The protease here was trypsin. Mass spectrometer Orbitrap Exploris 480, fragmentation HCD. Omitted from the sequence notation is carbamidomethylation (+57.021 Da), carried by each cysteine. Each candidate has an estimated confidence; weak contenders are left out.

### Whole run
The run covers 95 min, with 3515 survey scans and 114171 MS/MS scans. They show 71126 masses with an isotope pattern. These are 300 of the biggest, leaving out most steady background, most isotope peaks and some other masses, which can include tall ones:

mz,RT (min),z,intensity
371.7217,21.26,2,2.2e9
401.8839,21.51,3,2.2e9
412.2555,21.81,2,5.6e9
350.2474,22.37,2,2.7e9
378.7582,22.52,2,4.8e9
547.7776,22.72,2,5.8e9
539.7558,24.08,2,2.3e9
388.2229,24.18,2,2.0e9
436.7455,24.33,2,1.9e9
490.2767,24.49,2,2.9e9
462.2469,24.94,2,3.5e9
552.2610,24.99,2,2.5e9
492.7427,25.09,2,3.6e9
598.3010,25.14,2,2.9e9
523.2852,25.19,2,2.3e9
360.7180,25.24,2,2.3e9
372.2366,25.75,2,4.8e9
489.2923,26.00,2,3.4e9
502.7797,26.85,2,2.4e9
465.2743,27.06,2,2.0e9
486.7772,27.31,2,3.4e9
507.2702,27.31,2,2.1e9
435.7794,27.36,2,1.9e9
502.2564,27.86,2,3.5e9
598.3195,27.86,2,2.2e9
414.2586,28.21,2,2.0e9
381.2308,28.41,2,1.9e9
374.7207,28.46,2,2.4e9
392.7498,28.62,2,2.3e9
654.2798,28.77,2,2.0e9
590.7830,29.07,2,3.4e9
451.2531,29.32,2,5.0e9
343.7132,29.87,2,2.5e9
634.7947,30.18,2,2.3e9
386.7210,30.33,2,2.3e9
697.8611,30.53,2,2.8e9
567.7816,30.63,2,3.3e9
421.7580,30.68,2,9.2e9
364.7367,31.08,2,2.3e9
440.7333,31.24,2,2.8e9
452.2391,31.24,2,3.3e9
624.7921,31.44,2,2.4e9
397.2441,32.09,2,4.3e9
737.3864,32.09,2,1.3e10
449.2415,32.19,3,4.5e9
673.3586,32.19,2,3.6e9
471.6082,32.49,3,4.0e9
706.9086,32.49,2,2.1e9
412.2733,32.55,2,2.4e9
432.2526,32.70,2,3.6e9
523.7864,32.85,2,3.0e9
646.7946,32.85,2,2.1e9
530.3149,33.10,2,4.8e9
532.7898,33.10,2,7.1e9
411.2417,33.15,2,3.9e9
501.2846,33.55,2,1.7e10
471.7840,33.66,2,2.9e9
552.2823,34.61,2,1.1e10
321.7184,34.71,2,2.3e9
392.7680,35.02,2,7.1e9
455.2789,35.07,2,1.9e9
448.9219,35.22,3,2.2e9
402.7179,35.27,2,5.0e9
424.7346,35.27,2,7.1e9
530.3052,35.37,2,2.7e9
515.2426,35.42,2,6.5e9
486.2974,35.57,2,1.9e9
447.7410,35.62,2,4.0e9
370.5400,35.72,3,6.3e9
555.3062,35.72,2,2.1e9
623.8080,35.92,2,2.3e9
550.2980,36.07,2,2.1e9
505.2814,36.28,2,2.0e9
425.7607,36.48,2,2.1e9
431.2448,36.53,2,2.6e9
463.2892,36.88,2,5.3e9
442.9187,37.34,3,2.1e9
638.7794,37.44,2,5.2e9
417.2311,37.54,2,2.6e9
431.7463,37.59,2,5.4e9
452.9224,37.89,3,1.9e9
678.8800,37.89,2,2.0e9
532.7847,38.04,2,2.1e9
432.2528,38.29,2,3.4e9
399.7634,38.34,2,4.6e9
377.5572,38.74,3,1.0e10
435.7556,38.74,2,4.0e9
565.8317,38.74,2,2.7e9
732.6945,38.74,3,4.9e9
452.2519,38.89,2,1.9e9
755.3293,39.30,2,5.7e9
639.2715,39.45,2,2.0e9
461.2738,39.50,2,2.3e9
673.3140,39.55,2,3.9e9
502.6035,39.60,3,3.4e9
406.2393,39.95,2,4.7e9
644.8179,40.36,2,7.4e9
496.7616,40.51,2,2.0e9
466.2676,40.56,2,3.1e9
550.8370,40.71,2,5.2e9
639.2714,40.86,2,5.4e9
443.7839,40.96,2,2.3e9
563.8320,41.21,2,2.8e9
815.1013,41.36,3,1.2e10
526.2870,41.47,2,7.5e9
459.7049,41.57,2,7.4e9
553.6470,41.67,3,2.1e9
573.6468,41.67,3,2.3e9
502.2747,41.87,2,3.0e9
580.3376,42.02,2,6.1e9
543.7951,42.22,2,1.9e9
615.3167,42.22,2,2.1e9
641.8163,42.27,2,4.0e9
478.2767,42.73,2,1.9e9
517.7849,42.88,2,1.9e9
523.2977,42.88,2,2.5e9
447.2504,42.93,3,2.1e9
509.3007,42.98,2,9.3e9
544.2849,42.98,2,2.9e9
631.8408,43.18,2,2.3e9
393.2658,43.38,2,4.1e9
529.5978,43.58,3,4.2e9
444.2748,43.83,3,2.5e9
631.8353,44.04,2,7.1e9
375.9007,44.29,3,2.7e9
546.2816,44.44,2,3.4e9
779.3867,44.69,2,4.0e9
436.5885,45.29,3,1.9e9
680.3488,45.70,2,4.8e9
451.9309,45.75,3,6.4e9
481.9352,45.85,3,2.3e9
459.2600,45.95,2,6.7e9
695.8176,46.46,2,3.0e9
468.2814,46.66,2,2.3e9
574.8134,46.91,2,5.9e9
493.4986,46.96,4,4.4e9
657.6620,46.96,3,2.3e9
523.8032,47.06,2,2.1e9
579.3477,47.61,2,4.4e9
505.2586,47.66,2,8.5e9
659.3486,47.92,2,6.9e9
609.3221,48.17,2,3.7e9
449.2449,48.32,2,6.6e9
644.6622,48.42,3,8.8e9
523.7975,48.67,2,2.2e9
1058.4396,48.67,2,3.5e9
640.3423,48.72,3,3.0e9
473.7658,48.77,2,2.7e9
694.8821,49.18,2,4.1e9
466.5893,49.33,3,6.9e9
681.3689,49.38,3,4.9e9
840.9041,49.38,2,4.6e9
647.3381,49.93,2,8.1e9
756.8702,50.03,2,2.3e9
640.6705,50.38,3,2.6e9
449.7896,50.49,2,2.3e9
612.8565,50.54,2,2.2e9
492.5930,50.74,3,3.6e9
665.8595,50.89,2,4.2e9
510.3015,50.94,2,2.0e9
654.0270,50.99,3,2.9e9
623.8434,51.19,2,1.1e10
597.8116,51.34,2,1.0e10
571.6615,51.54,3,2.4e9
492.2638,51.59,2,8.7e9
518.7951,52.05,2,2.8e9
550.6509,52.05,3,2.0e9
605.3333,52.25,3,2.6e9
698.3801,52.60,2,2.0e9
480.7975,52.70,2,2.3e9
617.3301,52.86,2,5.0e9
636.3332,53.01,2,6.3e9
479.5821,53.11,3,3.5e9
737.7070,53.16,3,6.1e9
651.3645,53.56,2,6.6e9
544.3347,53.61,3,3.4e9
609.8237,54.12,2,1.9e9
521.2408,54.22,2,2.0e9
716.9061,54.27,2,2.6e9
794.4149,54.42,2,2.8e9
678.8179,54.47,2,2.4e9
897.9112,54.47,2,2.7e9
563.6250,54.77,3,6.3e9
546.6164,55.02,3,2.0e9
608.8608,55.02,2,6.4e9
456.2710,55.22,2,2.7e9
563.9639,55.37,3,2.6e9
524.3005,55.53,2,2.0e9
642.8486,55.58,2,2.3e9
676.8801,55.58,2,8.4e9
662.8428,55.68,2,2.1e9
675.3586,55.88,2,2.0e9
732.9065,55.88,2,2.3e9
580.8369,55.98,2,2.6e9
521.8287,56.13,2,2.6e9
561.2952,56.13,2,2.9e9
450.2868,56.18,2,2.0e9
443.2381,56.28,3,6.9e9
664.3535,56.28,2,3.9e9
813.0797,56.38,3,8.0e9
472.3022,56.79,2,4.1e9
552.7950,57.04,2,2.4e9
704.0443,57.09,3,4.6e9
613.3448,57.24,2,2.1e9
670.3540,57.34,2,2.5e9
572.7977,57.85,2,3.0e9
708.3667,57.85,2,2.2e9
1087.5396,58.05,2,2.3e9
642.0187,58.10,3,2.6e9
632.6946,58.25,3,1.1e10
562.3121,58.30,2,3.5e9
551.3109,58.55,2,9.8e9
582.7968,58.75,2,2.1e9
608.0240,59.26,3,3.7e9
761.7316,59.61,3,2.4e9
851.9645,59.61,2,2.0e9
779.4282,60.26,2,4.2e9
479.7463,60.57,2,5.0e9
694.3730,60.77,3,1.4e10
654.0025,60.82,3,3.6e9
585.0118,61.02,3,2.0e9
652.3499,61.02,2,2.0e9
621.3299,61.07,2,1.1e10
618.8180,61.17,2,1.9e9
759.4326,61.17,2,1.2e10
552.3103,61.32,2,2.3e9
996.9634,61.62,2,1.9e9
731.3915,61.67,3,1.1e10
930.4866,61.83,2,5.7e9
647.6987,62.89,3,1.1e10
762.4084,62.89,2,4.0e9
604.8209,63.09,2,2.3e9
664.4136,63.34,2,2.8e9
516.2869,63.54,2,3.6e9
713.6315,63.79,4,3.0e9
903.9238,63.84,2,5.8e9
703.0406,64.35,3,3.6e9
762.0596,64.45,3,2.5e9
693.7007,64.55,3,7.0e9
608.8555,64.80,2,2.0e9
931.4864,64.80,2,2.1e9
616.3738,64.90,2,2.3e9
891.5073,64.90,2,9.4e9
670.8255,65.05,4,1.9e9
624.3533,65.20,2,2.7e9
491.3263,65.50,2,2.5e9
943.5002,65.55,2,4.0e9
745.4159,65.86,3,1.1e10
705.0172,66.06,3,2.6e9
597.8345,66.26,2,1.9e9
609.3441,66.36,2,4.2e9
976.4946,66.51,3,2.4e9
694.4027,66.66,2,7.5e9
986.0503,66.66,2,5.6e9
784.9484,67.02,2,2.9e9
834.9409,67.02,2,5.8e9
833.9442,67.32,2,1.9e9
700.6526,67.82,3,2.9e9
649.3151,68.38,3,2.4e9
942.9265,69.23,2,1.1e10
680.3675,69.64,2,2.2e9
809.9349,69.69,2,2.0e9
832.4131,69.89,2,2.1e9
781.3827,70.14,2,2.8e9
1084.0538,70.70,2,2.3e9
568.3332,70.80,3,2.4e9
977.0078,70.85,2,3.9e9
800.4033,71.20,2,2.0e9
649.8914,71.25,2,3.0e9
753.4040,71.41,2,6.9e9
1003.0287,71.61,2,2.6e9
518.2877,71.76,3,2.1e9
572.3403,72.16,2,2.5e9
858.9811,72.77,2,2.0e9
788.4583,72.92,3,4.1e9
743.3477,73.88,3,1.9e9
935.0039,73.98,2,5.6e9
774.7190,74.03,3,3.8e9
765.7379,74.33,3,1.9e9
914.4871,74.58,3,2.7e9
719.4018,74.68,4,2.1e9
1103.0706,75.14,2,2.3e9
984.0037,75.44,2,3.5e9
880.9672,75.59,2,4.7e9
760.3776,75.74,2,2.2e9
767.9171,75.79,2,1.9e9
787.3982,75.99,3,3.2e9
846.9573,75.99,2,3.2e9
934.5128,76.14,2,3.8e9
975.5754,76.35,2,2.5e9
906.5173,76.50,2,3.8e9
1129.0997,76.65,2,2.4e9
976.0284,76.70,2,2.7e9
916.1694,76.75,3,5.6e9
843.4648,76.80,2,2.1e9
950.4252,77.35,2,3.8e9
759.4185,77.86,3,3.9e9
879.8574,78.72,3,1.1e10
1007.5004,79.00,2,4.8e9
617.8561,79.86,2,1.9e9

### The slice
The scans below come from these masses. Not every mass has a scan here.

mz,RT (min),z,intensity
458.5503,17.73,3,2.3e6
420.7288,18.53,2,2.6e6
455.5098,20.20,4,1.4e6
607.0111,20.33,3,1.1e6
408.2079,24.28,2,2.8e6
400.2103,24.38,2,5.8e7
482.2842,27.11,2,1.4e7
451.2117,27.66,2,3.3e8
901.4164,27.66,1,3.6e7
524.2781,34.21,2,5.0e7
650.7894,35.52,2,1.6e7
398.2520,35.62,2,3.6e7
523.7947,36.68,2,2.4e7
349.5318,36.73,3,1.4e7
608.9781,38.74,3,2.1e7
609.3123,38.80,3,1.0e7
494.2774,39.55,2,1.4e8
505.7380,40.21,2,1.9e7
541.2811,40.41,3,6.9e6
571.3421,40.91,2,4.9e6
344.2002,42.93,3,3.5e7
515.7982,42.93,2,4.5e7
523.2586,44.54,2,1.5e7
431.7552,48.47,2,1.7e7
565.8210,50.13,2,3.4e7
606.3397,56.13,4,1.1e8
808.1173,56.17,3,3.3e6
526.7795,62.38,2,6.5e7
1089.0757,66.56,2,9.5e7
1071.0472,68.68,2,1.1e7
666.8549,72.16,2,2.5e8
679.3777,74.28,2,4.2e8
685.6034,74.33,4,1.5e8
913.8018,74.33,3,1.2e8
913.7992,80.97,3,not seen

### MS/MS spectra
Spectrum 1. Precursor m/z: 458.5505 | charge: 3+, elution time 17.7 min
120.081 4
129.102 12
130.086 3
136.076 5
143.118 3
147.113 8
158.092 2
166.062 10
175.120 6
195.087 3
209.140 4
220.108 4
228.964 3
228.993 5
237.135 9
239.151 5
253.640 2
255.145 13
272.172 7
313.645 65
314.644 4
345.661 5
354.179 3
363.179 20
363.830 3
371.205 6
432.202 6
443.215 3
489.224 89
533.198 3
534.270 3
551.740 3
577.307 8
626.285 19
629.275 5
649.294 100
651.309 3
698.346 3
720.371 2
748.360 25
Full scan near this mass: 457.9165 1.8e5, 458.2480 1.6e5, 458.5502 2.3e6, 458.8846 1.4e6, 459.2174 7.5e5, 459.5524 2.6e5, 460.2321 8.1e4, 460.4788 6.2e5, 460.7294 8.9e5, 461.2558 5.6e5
Annotated peaks: 120.081 is b2-NH3^2, 136.076 is imm(Y), 158.092 is y1-NH3, 175.120 is y1, 195.087 is internal-HG, 209.140 is internal-VH-CO, 237.135 is internal-VH, 239.151 is b2-NH3, 255.145 is y2-NH3, 272.172 is y2, 313.645 is y5^2, 354.179 is b3-NH3, 363.179 is y6^2, 371.205 is b3, 432.202 is y3, 443.215 is b7^2, 489.224 is y4, 534.270 is b4, 551.740 is b9^2, 626.285 is y5, 629.275 is y10-NH3^2, 649.294 is b5, 720.371 is a6, 748.360 is b6
Top candidate: VRDYDVHGCPR (prob. 0.99)

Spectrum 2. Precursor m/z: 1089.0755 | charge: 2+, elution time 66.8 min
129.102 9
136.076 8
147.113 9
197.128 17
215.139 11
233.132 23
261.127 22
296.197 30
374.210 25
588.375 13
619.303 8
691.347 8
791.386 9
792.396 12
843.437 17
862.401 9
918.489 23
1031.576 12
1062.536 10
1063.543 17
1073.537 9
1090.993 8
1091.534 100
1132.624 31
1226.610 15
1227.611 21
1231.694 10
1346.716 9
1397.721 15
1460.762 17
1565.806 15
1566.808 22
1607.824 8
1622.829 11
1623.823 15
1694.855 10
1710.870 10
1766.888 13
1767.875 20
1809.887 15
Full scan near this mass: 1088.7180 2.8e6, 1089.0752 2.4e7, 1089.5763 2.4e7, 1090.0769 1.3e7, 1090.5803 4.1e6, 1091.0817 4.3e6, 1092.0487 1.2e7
Annotated peaks: 129.102 is y1-H2O, 136.076 is imm(Y), 147.113 is y1, 197.128 is b2-H2O, 215.139 is b2, 296.197 is b3-H2O, 619.303 is y6, 791.386 is y8, 1062.536 is y11
Top candidate: LTVVGSGPAGLYSALTASEQGAK (prob. 0.60)

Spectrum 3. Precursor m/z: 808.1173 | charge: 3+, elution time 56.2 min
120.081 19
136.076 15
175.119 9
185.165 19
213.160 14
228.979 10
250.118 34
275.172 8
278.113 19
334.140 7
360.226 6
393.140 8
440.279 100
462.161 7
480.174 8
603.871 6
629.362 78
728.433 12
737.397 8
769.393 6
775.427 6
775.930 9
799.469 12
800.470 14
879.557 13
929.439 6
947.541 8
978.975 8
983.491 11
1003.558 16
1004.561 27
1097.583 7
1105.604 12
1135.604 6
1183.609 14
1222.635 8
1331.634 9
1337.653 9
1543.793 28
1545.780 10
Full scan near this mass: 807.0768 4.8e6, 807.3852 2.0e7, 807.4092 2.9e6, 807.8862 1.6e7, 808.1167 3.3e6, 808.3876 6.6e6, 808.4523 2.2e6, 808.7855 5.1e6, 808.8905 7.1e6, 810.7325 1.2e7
Annotated peaks: 120.081 is imm(F), 175.119 is y1, 185.165 is a2, 213.160 is b2, 360.226 is b3, 440.279 is y8^2, 603.871 is y11^2, 737.397 is y20^3, 879.557 is y8, 1105.604 is y20^2, 1543.793 is b14
Top candidate: VIFMAATNRPDIVDPALIRPGR (prob. 0.60)

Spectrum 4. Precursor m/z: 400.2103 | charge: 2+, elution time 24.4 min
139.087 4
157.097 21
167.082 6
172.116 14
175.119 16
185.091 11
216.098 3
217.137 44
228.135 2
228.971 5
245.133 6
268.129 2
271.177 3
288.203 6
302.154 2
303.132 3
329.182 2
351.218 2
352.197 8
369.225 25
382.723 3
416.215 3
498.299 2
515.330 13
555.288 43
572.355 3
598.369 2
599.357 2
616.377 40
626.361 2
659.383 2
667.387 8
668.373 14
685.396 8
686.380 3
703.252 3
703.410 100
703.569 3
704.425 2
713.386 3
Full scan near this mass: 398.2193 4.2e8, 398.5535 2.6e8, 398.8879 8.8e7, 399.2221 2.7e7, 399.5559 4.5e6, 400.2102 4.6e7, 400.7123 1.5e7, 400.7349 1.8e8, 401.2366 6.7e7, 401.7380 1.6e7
Annotated peaks: 175.119 is y1, 217.137 is a2, 245.133 is b2, 302.154 is b3, 351.218 is y3-H2O, 352.197 is y3-NH3, 369.225 is y3, 555.288 is y5, 668.373 is y6
Top candidate: MLGEPPR (prob. 0.95)

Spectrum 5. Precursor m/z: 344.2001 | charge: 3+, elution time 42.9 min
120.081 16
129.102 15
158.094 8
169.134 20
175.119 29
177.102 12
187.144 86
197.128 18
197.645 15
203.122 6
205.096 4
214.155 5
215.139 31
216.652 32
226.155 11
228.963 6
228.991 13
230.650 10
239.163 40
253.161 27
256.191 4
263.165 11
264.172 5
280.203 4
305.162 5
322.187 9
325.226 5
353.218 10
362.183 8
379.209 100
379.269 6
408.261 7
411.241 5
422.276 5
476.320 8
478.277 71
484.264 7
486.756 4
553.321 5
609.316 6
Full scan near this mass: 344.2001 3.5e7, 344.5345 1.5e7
Annotated peaks: 120.081 is imm(F), 158.094 is y1-NH3, 175.119 is y1, 226.155 is b2, 305.162 is y5^2, 322.187 is y2, 362.183 is y3-NH3, 379.209 is y3, 422.276 is b4, 478.277 is y4, 553.321 is b5, 609.316 is y5
Top candidate: PKPVMVGFR (prob. 0.99)

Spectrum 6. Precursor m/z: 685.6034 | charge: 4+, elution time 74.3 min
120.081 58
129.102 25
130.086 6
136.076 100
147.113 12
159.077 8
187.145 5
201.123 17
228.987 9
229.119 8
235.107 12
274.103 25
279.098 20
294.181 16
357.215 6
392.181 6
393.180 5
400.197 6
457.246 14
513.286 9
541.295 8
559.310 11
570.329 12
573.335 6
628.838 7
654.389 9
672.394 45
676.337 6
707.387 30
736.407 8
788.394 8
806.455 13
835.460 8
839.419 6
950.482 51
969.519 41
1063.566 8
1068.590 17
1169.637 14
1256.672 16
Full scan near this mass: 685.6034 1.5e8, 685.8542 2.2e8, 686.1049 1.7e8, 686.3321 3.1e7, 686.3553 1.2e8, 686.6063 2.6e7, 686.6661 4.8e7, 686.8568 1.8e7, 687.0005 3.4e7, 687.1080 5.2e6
Annotated peaks: 120.081 is imm(F), 129.102 is y1-H2O, 130.086 is y1-NH3, 136.076 is imm(Y), 147.113 is y1, 159.077 is internal-TG, 201.123 is internal-TV, 229.119 is internal-VE, 235.107 is internal-FS, 274.103 is internal-TGD, 279.098 is internal-YD, 294.181 is y2, 357.215 is b3, 392.181 is internal-LYD, 400.197 is internal-YVH, 457.246 is y3, 513.286 is internal-YVHL, 541.295 is b5-H2O, 559.310 is b5, 570.329 is y4, 628.838 is y10^2, 654.389 is b6-H2O, 672.394 is b6, 707.387 is y5, 788.394 is y13^2, 806.455 is y6, 835.460 is b7, 950.482 is b8, 969.519 is y7, 1063.566 is b9, 1068.590 is y8, 1169.637 is y9, 1256.672 is y10
Top candidate: KVETTLYDLTGDFSTVYVHLYFK (prob. 0.99)

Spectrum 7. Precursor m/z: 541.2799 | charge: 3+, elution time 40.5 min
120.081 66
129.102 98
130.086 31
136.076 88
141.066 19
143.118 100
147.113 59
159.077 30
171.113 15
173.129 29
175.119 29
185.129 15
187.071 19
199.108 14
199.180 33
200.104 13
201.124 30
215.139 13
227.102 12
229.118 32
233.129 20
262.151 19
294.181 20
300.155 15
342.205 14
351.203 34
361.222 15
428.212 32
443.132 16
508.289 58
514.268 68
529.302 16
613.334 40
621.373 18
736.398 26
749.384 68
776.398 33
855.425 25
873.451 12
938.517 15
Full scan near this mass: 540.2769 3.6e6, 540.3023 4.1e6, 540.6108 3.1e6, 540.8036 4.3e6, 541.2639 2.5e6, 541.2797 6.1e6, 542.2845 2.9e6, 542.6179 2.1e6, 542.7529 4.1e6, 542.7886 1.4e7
Annotated peaks: 120.081 is imm(F), 129.102 is y1-H2O, 130.086 is y1-NH3, 136.076 is imm(Y), 147.113 is y1, 159.077 is a2, 187.071 is b2, 201.124 is internal-EV-CO, 229.118 is internal-EV, 294.181 is y2, 351.203 is y3, 514.268 is y4, 529.302 is b5, 613.334 is y5, 749.384 is b7, 776.398 is y6, 873.451 is y7
Top candidate: GEVK(+14.02)TYGPYVYGFK (prob. 0.75)

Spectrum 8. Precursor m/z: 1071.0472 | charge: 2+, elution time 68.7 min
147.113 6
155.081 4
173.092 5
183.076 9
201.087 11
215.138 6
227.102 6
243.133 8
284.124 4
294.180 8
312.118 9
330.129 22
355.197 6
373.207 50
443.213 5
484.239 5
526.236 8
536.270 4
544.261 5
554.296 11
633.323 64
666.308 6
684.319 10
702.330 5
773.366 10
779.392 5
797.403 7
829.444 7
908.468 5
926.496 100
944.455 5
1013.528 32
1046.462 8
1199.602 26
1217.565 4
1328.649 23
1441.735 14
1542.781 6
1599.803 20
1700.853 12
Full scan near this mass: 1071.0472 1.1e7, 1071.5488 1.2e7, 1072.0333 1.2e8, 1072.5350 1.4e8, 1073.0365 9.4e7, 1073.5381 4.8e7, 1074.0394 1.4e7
Annotated peaks: 147.113 is y1, 544.261 is y5-NH3, 773.366 is y7, 1046.462 is y10
Top candidate: LVLEADEVLIGTDPDVEGEK (prob. 0.60)

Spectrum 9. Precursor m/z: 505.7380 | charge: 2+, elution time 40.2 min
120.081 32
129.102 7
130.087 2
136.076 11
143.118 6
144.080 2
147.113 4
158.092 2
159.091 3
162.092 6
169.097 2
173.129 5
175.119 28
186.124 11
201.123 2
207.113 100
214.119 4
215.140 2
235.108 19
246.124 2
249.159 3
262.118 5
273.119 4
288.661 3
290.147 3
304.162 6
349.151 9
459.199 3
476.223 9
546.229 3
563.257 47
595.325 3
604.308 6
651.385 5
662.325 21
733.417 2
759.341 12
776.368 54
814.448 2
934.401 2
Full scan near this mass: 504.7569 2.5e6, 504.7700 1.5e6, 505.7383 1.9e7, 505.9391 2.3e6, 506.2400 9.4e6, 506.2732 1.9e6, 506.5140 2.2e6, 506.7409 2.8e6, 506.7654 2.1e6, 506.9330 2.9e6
Annotated peaks: 120.081 is imm(F), 158.092 is y1-NH3, 159.091 is imm(W), 175.119 is y1, 186.124 is internal-NV-CO, 207.113 is a2, 214.119 is internal-NV, 235.108 is b2, 262.118 is internal-FN, 273.119 is y2-NH3, 290.147 is y2, 349.151 is b3, 459.199 is y3-NH3, 476.223 is y3, 546.229 is y4-NH3, 563.257 is y4, 662.325 is y5, 759.341 is y6-NH3, 776.368 is y6
Top candidate: SFNVSWDR (prob. 0.99)

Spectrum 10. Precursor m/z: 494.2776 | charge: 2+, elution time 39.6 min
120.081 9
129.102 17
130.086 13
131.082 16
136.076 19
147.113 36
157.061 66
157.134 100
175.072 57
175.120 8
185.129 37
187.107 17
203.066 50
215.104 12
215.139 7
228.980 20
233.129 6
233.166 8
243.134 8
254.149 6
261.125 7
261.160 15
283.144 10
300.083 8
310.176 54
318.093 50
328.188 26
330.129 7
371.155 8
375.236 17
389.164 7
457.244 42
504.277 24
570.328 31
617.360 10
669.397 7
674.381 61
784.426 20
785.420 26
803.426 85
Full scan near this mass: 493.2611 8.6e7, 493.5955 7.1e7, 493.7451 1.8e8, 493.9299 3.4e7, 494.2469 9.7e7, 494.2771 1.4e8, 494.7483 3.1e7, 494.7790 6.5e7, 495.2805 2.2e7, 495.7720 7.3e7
Annotated peaks: 157.134 is a2, 175.120 is y1, 185.129 is b2, 375.236 is y3, 504.277 is y4, 617.360 is y5, 674.381 is y6, 785.420 is y7-H2O, 803.426 is y7
Top candidate: ALEGIESLR (prob. 0.98)

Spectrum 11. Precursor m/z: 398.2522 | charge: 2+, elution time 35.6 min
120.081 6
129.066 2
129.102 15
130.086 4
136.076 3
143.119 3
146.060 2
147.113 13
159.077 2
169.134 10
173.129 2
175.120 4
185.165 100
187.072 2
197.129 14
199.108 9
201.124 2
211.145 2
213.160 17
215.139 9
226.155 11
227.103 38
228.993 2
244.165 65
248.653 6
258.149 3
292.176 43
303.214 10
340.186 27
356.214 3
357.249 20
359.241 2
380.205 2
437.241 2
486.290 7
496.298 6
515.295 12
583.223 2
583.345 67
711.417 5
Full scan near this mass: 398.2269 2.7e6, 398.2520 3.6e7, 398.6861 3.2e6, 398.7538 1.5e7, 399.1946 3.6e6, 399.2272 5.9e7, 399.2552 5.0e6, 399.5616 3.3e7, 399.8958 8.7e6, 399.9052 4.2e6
Annotated peaks: 129.102 is y1-H2O, 130.086 is y1-NH3, 147.113 is y1, 169.134 is internal-VP-CO, 185.165 is a2, 197.129 is internal-VP, 199.108 is internal-PE-CO, 211.145 is internal-LP, 213.160 is b2, 226.155 is y2-H2O, 227.103 is internal-PE, 244.165 is y2, 292.176 is y5^2, 340.186 is internal-PEL, 357.249 is y3, 437.241 is internal-PELP, 486.290 is y4, 583.345 is y5
Top candidate: LVPELPK (prob. 0.85)

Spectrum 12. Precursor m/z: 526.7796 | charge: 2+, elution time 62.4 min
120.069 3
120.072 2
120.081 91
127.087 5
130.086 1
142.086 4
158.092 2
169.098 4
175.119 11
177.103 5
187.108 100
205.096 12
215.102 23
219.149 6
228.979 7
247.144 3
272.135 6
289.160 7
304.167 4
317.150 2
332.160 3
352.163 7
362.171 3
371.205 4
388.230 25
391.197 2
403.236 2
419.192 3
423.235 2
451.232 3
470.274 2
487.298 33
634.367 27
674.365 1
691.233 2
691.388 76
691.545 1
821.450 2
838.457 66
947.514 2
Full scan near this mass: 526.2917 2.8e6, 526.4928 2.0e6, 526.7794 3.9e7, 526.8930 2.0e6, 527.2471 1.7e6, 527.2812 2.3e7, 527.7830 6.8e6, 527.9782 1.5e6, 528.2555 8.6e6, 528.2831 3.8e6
Annotated peaks: 120.081 is imm(F), 158.092 is y1-NH3, 175.119 is y1, 177.103 is internal-FG-CO, 187.108 is a2, 205.096 is internal-FG, 215.102 is b2, 219.149 is internal-VF-CO, 247.144 is internal-VF, 272.135 is y2-NH3, 289.160 is y2, 304.167 is internal-VFG, 352.163 is internal-FGF, 362.171 is b3, 371.205 is y3-NH3, 388.230 is y3, 391.197 is a4, 403.236 is internal-GFVV, 419.192 is b4, 451.232 is internal-VFGF, 470.274 is y4-NH3, 487.298 is y4, 634.367 is y5, 674.365 is y6-NH3, 691.388 is y6, 838.457 is y7
Top candidate: DVFGFVVNR (prob. 0.99)

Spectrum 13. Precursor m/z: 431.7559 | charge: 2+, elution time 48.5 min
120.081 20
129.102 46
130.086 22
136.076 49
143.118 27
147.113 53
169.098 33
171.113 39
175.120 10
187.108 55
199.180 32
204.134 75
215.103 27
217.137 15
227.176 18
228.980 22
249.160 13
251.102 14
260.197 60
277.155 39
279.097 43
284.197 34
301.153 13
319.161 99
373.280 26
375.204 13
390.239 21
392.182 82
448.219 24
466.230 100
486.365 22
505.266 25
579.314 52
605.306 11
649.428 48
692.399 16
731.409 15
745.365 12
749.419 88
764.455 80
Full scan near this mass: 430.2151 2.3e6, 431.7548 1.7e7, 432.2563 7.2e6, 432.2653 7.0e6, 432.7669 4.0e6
Annotated peaks: 120.081 is imm(F), 129.102 is y1-H2O, 130.086 is y1-NH3, 143.118 is a2, 147.113 is y1, 171.113 is b2, 187.108 is y2-NH3, 199.180 is internal-II-CO, 204.134 is y2, 227.176 is internal-II, 284.197 is b3, 301.153 is y3-H2O, 319.161 is y3, 448.219 is y4-H2O, 466.230 is y4, 579.314 is y5, 692.399 is y6, 749.419 is y7
Top candidate: IGIIFN(+0.98)GK (prob. 0.99)

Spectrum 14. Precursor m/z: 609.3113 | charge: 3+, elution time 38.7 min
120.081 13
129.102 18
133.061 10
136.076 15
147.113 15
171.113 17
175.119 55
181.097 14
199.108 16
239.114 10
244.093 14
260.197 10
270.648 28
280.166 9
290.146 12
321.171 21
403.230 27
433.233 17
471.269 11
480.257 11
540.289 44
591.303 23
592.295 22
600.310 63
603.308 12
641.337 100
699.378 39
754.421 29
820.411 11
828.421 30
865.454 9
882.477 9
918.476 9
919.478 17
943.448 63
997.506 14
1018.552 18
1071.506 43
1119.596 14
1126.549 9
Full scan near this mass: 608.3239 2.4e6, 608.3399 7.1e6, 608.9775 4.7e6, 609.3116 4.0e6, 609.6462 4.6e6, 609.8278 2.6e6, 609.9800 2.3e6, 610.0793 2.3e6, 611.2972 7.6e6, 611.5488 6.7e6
Annotated peaks: 175.119 is y1, 239.114 is internal-TH, 244.093 is internal-NE, 270.648 is y4^2, 290.146 is y2, 321.171 is y5^2, 403.230 is y3, 433.233 is y7-NH3^2, 471.269 is b4, 480.257 is internal-QITH, 540.289 is y4, 600.310 is b5, 603.308 is prec-NH3^3, 641.337 is y5, 699.378 is b6, 754.421 is y6, 828.421 is b7, 865.454 is y7-NH3, 882.477 is y7, 943.448 is b8, 997.506 is y8, 1071.506 is b9, 1126.549 is y9
Top candidate: SRLNEVEDQITHIDR at M+1 (prob. 0.99)

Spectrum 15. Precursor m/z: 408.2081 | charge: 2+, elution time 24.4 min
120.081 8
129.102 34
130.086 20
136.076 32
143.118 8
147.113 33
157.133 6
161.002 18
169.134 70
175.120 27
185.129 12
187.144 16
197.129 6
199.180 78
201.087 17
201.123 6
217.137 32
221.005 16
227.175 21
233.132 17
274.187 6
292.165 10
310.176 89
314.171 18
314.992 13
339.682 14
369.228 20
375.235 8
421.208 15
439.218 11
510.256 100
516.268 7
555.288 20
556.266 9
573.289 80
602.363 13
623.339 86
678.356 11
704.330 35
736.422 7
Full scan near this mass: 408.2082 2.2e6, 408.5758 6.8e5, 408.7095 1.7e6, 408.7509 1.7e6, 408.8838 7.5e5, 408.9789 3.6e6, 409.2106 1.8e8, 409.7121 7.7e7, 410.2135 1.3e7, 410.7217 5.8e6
Against scan 4, the neutral mass is about 16.00 Da heavier. Recurring here: scan 4's y1, y3 and y5.
Annotated peaks: 175.120 is y1, 197.129 is b2-CH4SO, 233.132 is a2, 369.228 is y3, 555.288 is y5
Top candidate: M(+15.99)LGEPPR (prob. 0.90)

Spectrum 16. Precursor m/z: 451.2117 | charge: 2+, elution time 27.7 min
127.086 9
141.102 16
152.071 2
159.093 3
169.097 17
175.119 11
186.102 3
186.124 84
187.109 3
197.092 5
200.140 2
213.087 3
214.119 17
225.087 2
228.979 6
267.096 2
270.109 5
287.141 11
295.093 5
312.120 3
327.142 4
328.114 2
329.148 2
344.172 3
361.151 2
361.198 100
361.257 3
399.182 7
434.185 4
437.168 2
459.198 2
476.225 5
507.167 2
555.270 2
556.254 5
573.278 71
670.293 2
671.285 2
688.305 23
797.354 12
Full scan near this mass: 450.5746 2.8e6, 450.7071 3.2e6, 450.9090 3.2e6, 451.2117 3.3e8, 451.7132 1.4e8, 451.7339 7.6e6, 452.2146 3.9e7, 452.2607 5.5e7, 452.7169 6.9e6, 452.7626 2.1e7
Annotated peaks: 159.093 is imm(W), 175.119 is y1, 186.124 is a2, 197.092 is b2-NH3, 213.087 is internal-DP, 214.119 is b2, 287.141 is y4^2, 312.120 is b3-NH3, 328.114 is internal-DPD, 329.148 is b3, 344.172 is y2-NH3, 361.198 is y2, 459.198 is y3-NH3, 476.225 is y3, 555.270 is y4-H2O, 556.254 is y4-NH3, 573.278 is y4, 670.293 is y5-H2O, 671.285 is y5-NH3, 688.305 is y5
Top candidate: NVDPDWR (prob. 0.99)

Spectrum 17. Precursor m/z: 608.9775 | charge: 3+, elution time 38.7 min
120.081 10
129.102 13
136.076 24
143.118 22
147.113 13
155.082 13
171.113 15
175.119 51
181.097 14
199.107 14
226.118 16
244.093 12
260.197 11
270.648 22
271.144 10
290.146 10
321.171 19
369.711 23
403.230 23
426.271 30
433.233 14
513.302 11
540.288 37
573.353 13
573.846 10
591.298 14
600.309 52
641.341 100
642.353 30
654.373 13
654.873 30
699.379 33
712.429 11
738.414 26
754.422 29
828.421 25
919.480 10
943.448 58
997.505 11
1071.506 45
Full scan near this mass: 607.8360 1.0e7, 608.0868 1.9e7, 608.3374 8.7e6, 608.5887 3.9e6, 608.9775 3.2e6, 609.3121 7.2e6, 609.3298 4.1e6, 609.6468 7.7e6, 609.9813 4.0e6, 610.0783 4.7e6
Annotated peaks: 175.119 is y1, 244.093 is internal-NE, 270.648 is y4^2, 290.146 is y2, 321.171 is y5^2, 403.230 is y3, 433.233 is y7-NH3^2, 540.288 is y4, 600.309 is b5, 641.341 is y5, 699.379 is b6, 754.422 is y6, 828.421 is b7, 943.448 is b8, 997.505 is y8, 1071.506 is b9
Top candidate: SRLNEVEDQITHIDR (prob. 0.99)

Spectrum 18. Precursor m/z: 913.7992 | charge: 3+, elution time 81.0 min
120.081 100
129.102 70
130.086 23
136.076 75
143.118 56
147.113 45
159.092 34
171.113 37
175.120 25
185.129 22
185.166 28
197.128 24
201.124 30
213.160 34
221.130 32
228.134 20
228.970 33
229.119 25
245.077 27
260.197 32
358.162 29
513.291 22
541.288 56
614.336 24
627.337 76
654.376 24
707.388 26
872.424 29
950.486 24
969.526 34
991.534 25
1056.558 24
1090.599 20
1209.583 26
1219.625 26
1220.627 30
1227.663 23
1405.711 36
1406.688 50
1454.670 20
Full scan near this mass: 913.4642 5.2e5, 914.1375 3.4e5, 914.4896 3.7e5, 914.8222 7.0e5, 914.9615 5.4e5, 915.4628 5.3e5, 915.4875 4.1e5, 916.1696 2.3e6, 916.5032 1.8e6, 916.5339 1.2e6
The same neutral mass as scan 6, in a different charge state, but 7 min later. Shared peaks include that scan's b8, y1, y5 and y7.
Annotated peaks: 120.081 is imm(F), 129.102 is y1-H2O, 130.086 is y1-NH3, 136.076 is imm(Y), 147.113 is y1, 541.288 is b5-H2O, 654.376 is b6-H2O, 707.388 is y5, 950.486 is b8, 969.526 is y7
Top candidate: KVETTLYDLTGDFSTVYVHLYFK (prob. 0.60)

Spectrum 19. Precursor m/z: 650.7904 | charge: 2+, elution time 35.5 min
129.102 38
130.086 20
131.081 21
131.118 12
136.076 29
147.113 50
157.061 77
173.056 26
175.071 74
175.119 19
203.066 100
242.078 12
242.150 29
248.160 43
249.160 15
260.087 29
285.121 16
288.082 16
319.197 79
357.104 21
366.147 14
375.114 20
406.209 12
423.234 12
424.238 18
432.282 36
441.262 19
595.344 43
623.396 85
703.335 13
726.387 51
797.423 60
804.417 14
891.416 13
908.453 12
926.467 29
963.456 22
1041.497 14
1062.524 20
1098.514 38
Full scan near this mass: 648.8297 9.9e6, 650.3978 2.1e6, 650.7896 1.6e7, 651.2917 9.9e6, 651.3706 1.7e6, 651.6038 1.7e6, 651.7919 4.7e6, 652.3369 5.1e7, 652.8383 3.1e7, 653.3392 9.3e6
Annotated peaks: 129.102 is y1-H2O, 130.086 is y1-NH3, 136.076 is imm(Y), 147.113 is y1, 173.056 is internal-N(+0.98)G, 175.071 is a2, 203.066 is b2, 242.078 is b3-H2O, 248.160 is y2, 260.087 is b3, 288.082 is internal-N(+0.98)GD, 319.197 is y3, 357.104 is b4-H2O, 366.147 is internal-AMY, 375.114 is b4, 432.282 is y4, 595.344 is y5, 726.387 is y6, 797.423 is y7, 908.453 is y8-H2O, 926.467 is y8, 1041.497 is y9, 1098.514 is y10
Top candidate: SN(+0.98)GDEAMYIATK (prob. 0.95)

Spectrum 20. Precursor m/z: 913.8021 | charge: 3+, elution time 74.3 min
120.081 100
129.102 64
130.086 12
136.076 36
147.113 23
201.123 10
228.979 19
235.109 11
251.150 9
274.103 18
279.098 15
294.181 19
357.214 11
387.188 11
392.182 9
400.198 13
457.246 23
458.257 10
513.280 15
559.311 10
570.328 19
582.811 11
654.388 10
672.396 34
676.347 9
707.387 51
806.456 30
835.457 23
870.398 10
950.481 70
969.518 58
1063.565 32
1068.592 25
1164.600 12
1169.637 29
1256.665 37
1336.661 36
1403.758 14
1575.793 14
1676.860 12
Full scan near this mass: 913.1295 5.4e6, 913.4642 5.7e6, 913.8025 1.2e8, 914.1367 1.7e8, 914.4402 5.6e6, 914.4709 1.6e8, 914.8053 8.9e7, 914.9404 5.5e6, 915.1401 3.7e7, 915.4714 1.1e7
The same neutral mass as scan 6, at another charge and at about the same time. Recurring here: that scan's y3, y4, y5, y6, y7, y8, y9 and y10.
Annotated peaks: 120.081 is imm(F), 129.102 is y1-H2O, 130.086 is y1-NH3, 136.076 is imm(Y), 147.113 is y1, 201.123 is internal-TV, 235.109 is internal-FS, 251.150 is internal-HL, 274.103 is internal-TGD, 279.098 is internal-YD, 294.181 is y2, 357.214 is b3, 387.188 is internal-DLTG, 392.182 is internal-LYD, 400.198 is internal-YVH, 457.246 is y3, 458.257 is b4, 513.280 is internal-YVHL, 559.311 is b5, 570.328 is y4, 582.811 is b10^2, 654.388 is b6-H2O, 672.396 is b6, 707.387 is y5, 806.456 is y6, 835.457 is b7, 950.481 is b8, 969.518 is y7, 1063.565 is b9, 1068.592 is y8, 1169.637 is y9, 1256.665 is y10, 1336.661 is b12, 1575.793 is y13
Top candidate: KVETTLYDLTGDFSTVYVHLYFK (prob. 0.99)

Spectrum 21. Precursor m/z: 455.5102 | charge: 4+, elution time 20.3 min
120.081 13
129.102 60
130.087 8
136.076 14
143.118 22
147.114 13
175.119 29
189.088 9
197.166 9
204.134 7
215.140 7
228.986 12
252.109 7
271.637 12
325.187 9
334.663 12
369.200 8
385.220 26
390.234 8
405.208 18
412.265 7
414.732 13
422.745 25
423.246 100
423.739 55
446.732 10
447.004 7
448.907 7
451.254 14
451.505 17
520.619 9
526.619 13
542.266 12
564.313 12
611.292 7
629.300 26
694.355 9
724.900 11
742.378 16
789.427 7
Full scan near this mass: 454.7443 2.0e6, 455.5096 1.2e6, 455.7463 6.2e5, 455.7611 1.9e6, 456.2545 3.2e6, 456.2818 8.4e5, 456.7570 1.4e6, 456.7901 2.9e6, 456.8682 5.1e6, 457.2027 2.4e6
Annotated peaks: 175.119 is y1, 271.637 is y4^2, 405.208 is y3, 451.254 is prec-NH3^4, 451.505 is prec-NH3^4 isotope, 526.619 is y13^3, 542.266 is y4, 564.313 is y14^3, 611.292 is y5-H2O, 629.300 is y5, 742.378 is y6, 789.427 is y13^2
Top candidate: KIE(+14.02)SIK(+14.02)HNVLSHTER (prob. 0.45); alternatively K(+14.02)IESIK(+14.02)HNVLSHTER (prob. 0.10)
Localization is not certain.

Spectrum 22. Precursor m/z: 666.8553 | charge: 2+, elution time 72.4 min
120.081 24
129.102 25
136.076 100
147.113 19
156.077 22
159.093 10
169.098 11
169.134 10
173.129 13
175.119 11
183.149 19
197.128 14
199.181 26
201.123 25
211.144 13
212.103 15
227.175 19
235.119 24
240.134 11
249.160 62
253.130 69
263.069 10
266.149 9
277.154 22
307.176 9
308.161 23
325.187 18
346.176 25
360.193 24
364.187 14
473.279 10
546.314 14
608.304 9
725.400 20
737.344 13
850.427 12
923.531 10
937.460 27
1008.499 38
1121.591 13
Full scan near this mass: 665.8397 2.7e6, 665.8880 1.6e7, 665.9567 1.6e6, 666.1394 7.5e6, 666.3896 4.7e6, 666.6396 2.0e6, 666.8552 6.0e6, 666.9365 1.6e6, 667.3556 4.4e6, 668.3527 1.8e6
Annotated peaks: 136.076 is imm(Y), 156.077 is y1, 235.119 is y2-H2O, 249.160 is a2, 253.130 is y2, 277.154 is b2, 346.176 is b3-H2O, 360.193 is internal-PVY, 364.187 is b3, 473.279 is internal-PVYL, 608.304 is b5, 725.400 is y6
Top candidate: YISLMPVYLPH (prob. 0.99)

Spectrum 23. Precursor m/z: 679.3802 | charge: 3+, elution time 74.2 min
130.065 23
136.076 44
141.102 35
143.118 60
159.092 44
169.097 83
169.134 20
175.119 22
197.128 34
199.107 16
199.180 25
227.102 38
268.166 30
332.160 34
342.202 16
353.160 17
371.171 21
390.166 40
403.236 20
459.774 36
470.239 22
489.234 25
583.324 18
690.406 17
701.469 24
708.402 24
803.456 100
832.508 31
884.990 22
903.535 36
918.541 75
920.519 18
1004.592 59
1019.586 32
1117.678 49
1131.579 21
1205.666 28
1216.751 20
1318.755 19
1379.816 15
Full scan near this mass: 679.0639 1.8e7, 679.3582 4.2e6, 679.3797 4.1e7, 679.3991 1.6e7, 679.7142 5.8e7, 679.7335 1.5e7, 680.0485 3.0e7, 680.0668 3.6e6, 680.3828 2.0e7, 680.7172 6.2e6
Annotated peaks: 136.076 is imm(Y), 169.134 is a2, 175.119 is y1, 197.128 is b2, 268.166 is b3, 332.160 is internal-PAY, 390.166 is internal-YPE, 489.234 is internal-PEYV, 690.406 is y12^2, 803.456 is y14^2, 832.508 is y7, 884.990 is y15^2, 1004.592 is y9, 1117.678 is y10, 1216.751 is y11, 1379.816 is y12
Top candidate: VPAYPEYVLTALASMK(+14.02)LR (prob. 0.80)

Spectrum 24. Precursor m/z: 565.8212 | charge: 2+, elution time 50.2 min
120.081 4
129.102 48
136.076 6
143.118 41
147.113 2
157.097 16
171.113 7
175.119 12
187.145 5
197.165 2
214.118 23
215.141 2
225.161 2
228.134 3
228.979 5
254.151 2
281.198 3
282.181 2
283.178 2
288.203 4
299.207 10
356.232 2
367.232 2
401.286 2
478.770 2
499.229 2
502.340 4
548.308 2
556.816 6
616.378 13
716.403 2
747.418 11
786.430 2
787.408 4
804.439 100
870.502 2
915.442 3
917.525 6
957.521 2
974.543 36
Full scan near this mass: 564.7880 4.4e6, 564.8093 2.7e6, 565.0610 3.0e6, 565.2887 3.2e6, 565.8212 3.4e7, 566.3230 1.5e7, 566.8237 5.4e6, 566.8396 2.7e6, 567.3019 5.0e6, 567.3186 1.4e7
Annotated peaks: 129.102 is a2, 143.118 is internal-GI-CO, 157.097 is b2, 171.113 is internal-GI, 175.119 is y1, 214.118 is b3, 228.134 is internal-GIG, 288.203 is y2, 401.286 is y3, 478.770 is y9-H2O^2, 502.340 is y4, 556.816 is prec-H2O^2, 616.378 is y5, 747.418 is y6, 786.430 is y7-H2O, 787.408 is y7-NH3, 804.439 is y7, 917.525 is y8, 957.521 is y9-NH3, 974.543 is y9
Top candidate: GVGIGMNTLIR (prob. 0.99)

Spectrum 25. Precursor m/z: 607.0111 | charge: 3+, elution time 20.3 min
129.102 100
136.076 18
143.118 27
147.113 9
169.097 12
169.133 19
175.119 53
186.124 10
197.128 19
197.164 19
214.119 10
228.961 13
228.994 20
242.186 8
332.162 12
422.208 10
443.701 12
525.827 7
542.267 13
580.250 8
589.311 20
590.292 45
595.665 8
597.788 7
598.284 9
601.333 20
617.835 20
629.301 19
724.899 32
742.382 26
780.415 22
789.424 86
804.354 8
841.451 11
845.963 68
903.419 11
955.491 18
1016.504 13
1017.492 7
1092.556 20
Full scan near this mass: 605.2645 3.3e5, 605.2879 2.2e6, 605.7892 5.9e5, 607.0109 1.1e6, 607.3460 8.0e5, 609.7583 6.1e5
Annotated peaks: 175.119 is y1, 186.124 is internal-NV-CO, 214.119 is internal-NV, 242.186 is b2, 542.267 is y4, 601.333 is prec-NH3^3, 617.835 is y10^2, 629.301 is y5, 742.382 is y6, 780.415 is y13-H2O^2, 789.424 is y13^2, 841.451 is y7, 845.963 is y14^2, 955.491 is y8, 1092.556 is y9
Top candidate: KIE(+14.02)SIK(+14.02)HNVLSHTER (prob. 0.45)

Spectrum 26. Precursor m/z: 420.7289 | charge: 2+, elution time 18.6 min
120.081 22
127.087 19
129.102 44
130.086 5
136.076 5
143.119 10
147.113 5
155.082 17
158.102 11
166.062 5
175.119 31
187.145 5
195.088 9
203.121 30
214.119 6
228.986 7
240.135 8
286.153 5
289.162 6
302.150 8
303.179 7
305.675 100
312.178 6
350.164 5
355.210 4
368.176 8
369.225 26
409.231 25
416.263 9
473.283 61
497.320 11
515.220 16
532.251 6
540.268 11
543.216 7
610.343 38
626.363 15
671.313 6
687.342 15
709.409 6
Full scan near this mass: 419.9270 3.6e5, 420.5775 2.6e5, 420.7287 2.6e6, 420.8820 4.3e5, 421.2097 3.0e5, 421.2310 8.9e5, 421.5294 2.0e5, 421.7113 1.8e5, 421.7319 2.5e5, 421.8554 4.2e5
Annotated peaks: 175.119 is y1, 195.088 is internal-HG, 203.121 is a2, 286.153 is y3-NH3, 303.179 is y3, 305.675 is y6^2, 350.164 is b3-H2O, 355.210 is y7^2, 368.176 is b3, 416.263 is y4, 473.283 is y5, 610.343 is y6, 709.409 is y7
Top candidate: MVHGIGAR (prob. 0.99)

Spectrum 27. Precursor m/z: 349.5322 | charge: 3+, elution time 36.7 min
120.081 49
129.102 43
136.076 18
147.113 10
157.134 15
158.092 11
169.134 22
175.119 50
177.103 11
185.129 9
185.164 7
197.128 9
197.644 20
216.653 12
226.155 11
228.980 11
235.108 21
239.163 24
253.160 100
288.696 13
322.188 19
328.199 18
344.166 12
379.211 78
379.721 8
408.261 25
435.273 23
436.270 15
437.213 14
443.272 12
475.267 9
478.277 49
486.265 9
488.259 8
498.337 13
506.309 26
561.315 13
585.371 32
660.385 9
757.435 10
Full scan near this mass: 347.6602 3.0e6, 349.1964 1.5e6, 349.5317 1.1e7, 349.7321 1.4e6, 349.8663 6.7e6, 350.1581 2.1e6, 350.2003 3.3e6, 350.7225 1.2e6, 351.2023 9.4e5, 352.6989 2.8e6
Relative to scan 5, this peptide measures about 16.00 Da heavier. Shared peaks include scan 5's b2, y1, y2, y3 and y4.
Annotated peaks: 120.081 is imm(F), 158.092 is y1-NH3, 175.119 is y1, 226.155 is b2, 322.188 is y2, 328.199 is prec-CH4SO^3, 344.166 is internal-PVM(+15.99), 379.211 is y3, 443.272 is y8-CH4SO^2, 475.267 is y8^2, 478.277 is y4, 561.315 is y5-CH4SO, 660.385 is y6-CH4SO, 757.435 is y7-CH4SO
Top candidate: PKPVM(+15.99)VGFR (prob. 0.98)

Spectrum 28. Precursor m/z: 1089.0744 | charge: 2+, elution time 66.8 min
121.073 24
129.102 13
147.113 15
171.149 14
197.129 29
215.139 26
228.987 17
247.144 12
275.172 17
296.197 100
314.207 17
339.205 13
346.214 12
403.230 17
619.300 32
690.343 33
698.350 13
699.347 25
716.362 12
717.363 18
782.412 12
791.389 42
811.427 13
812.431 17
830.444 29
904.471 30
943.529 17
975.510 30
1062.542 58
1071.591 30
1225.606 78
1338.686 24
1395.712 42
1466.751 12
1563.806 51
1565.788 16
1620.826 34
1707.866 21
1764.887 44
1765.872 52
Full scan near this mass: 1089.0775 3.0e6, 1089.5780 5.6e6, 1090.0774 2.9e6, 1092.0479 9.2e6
Annotated peaks: 129.102 is y1-H2O, 147.113 is y1, 197.129 is b2-H2O, 215.139 is b2, 275.172 is y3, 296.197 is b3-H2O, 314.207 is b3, 339.205 is internal-PAGL, 403.230 is y4, 619.300 is y6, 690.343 is y7, 791.389 is y8, 904.471 is y9, 975.510 is y10, 1062.542 is y11, 1225.606 is y12, 1338.686 is y13, 1395.712 is y14, 1466.751 is y15, 1563.806 is y16, 1620.826 is y17, 1707.866 is y18, 1764.887 is y19
Top candidate: LTVVGSGPAGLYSALTASEQGAK (prob. 0.99)

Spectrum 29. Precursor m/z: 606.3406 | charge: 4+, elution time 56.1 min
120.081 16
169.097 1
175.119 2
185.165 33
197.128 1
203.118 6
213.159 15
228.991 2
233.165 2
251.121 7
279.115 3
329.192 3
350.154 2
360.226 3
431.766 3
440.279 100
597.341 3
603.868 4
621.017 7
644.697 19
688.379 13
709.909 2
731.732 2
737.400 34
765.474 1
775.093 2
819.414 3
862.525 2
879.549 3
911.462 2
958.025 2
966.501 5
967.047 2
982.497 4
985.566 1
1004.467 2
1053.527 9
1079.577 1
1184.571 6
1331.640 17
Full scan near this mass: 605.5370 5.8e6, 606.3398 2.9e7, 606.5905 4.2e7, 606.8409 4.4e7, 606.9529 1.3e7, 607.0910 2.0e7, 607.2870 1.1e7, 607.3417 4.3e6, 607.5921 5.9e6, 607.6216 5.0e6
Annotated peaks: 120.081 is imm(F), 169.097 is internal-PA, 175.119 is y1, 185.165 is a2, 213.159 is b2, 251.121 is internal-FM-CO, 279.115 is internal-FM, 329.192 is y3, 350.154 is internal-FMA, 360.226 is b3, 431.766 is y8-NH3^2, 440.279 is y8^2, 597.341 is y16^3, 603.868 is y11^2, 621.017 is y17^3, 644.697 is y18^3, 688.379 is y19^3, 709.909 is y13^2, 737.400 is y20^3, 765.474 is y7-NH3, 775.093 is y21^3, 862.525 is y8-NH3, 879.549 is y8, 958.025 is y18-NH3^2
Top candidate: VIFMAATNRPDIVDPALIRPGR (prob. 0.99)

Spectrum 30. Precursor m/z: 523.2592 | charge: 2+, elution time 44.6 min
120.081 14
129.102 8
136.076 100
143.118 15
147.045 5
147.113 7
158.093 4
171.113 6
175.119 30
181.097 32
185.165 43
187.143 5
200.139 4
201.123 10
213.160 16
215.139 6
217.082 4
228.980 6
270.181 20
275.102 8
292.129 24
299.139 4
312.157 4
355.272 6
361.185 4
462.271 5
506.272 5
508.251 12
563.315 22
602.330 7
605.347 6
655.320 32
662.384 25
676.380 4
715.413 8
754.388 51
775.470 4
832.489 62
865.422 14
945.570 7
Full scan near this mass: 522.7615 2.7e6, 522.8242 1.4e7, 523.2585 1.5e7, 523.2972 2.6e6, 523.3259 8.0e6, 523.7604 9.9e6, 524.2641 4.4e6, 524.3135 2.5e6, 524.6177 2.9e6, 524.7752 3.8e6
Annotated peaks: 120.081 is imm(F), 136.076 is imm(Y), 158.093 is y1-NH3, 175.119 is y1, 275.102 is b2-NH3, 292.129 is b2, 361.185 is y3, 508.251 is y4, 655.320 is y5, 754.388 is y6, 865.422 is y7-NH3
Top candidate: YQVFFADR (prob. 0.99)
Probable co-eluting peptide: VLGLVTSVTR/2 at m/z 522.82, with 213.160 is b2, 270.181 is b3, 563.315 is y5, 662.384 is y6, 775.470 is y7, 832.489 is y8, 945.570 is y9

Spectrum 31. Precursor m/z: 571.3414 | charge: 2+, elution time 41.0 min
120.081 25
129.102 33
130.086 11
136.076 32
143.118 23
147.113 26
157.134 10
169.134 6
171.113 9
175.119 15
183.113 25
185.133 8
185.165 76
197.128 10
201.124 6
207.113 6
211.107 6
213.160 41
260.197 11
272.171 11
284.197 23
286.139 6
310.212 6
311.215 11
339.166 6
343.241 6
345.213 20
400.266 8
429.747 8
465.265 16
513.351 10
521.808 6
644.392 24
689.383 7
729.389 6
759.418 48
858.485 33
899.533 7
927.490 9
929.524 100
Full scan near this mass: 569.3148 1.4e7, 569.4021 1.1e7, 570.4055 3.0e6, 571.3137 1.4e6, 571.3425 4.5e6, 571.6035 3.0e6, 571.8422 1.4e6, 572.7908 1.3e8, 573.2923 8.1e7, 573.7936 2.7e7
Annotated peaks: 143.118 is internal-AV-CO, 171.113 is internal-AV, 175.119 is y1, 185.165 is a2, 213.160 is b2, 272.171 is y2, 284.197 is b3, 286.139 is internal-AVD, 400.266 is y3, 429.747 is y7^2, 465.265 is y8^2, 513.351 is y4, 521.808 is y9^2, 644.392 is y5, 759.418 is y6, 858.485 is y7, 929.524 is y8
Top candidate: VIAVDMIKPR (prob. 0.99)

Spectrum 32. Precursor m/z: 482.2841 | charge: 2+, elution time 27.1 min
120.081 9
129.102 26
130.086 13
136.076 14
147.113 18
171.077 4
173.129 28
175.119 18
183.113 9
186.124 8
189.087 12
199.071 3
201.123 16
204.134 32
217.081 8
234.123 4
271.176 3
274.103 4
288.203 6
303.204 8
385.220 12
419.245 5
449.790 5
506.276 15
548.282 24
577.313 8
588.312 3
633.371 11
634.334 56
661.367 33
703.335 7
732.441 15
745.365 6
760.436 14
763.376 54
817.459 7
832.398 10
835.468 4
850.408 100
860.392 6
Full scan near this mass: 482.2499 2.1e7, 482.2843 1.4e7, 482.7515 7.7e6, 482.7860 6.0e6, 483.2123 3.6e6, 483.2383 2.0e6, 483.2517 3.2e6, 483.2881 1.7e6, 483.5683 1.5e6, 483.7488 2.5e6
Annotated peaks: 120.081 is imm(F), 129.102 is y1-H2O, 130.086 is y1-NH3, 147.113 is y1, 186.124 is y2-H2O, 204.134 is y2, 303.204 is y3, 548.282 is b5, 633.371 is a6, 661.367 is b6, 732.441 is a7, 760.436 is b7, 817.459 is b8, 835.468 is y8
Top candidate: KTFNGIVGK (prob. 0.99)
Probable co-eluting peptide: ISEGASMIR/2 at m/z 482.25, with 175.119 is y1, 201.123 is b2, 288.203 is y2, 419.245 is y3, 506.276 is y4, 577.313 is y5, 634.334 is y6, 763.376 is y7, 850.408 is y8

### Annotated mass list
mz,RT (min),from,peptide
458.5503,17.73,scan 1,VRDYDVHGCPR
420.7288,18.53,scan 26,MVHGIGAR
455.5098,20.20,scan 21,KIE(+14.02)SIK(+14.02)HNVLSHTER (only a guess)
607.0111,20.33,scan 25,KIE(+14.02)SIK(+14.02)HNVLSHTER (only a guess)
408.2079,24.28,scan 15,M(+15.99)LGEPPR
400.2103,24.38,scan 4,MLGEPPR
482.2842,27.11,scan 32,KTFNGIVGK
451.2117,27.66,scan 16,NVDPDWR
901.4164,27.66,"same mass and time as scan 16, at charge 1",NVDPDWR
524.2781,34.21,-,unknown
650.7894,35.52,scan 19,SN(+0.98)GDEAMYIATK
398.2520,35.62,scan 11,LVPELPK
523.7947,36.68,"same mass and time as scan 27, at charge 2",PKPVM(+15.99)VGFR
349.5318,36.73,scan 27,PKPVM(+15.99)VGFR
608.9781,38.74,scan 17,SRLNEVEDQITHIDR
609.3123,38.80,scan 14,SRLNEVEDQITHIDR at M+1
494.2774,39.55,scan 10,ALEGIESLR
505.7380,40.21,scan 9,SFNVSWDR
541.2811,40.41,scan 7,GEVK(+14.02)TYGPYVYGFK (uncertain)
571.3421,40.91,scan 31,VIAVDMIKPR
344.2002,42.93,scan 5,PKPVMVGFR
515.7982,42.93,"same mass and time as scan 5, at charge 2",PKPVMVGFR
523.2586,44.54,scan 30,YQVFFADR
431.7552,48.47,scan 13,IGIIFN(+0.98)GK
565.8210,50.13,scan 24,GVGIGMNTLIR
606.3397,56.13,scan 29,VIFMAATNRPDIVDPALIRPGR
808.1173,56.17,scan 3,VIFMAATNRPDIVDPALIRPGR (uncertain)
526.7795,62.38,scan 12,DVFGFVVNR
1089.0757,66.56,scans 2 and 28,LTVVGSGPAGLYSALTASEQGAK
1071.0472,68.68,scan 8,LVLEADEVLIGTDPDVEGEK (uncertain)
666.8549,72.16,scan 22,YISLMPVYLPH
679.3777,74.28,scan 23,VPAYPEYVLTALASMK(+14.02)LR (uncertain)
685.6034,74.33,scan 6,KVETTLYDLTGDFSTVYVHLYFK
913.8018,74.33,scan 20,KVETTLYDLTGDFSTVYVHLYFK
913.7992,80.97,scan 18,KVETTLYDLTGDFSTVYVHLYFK (uncertain)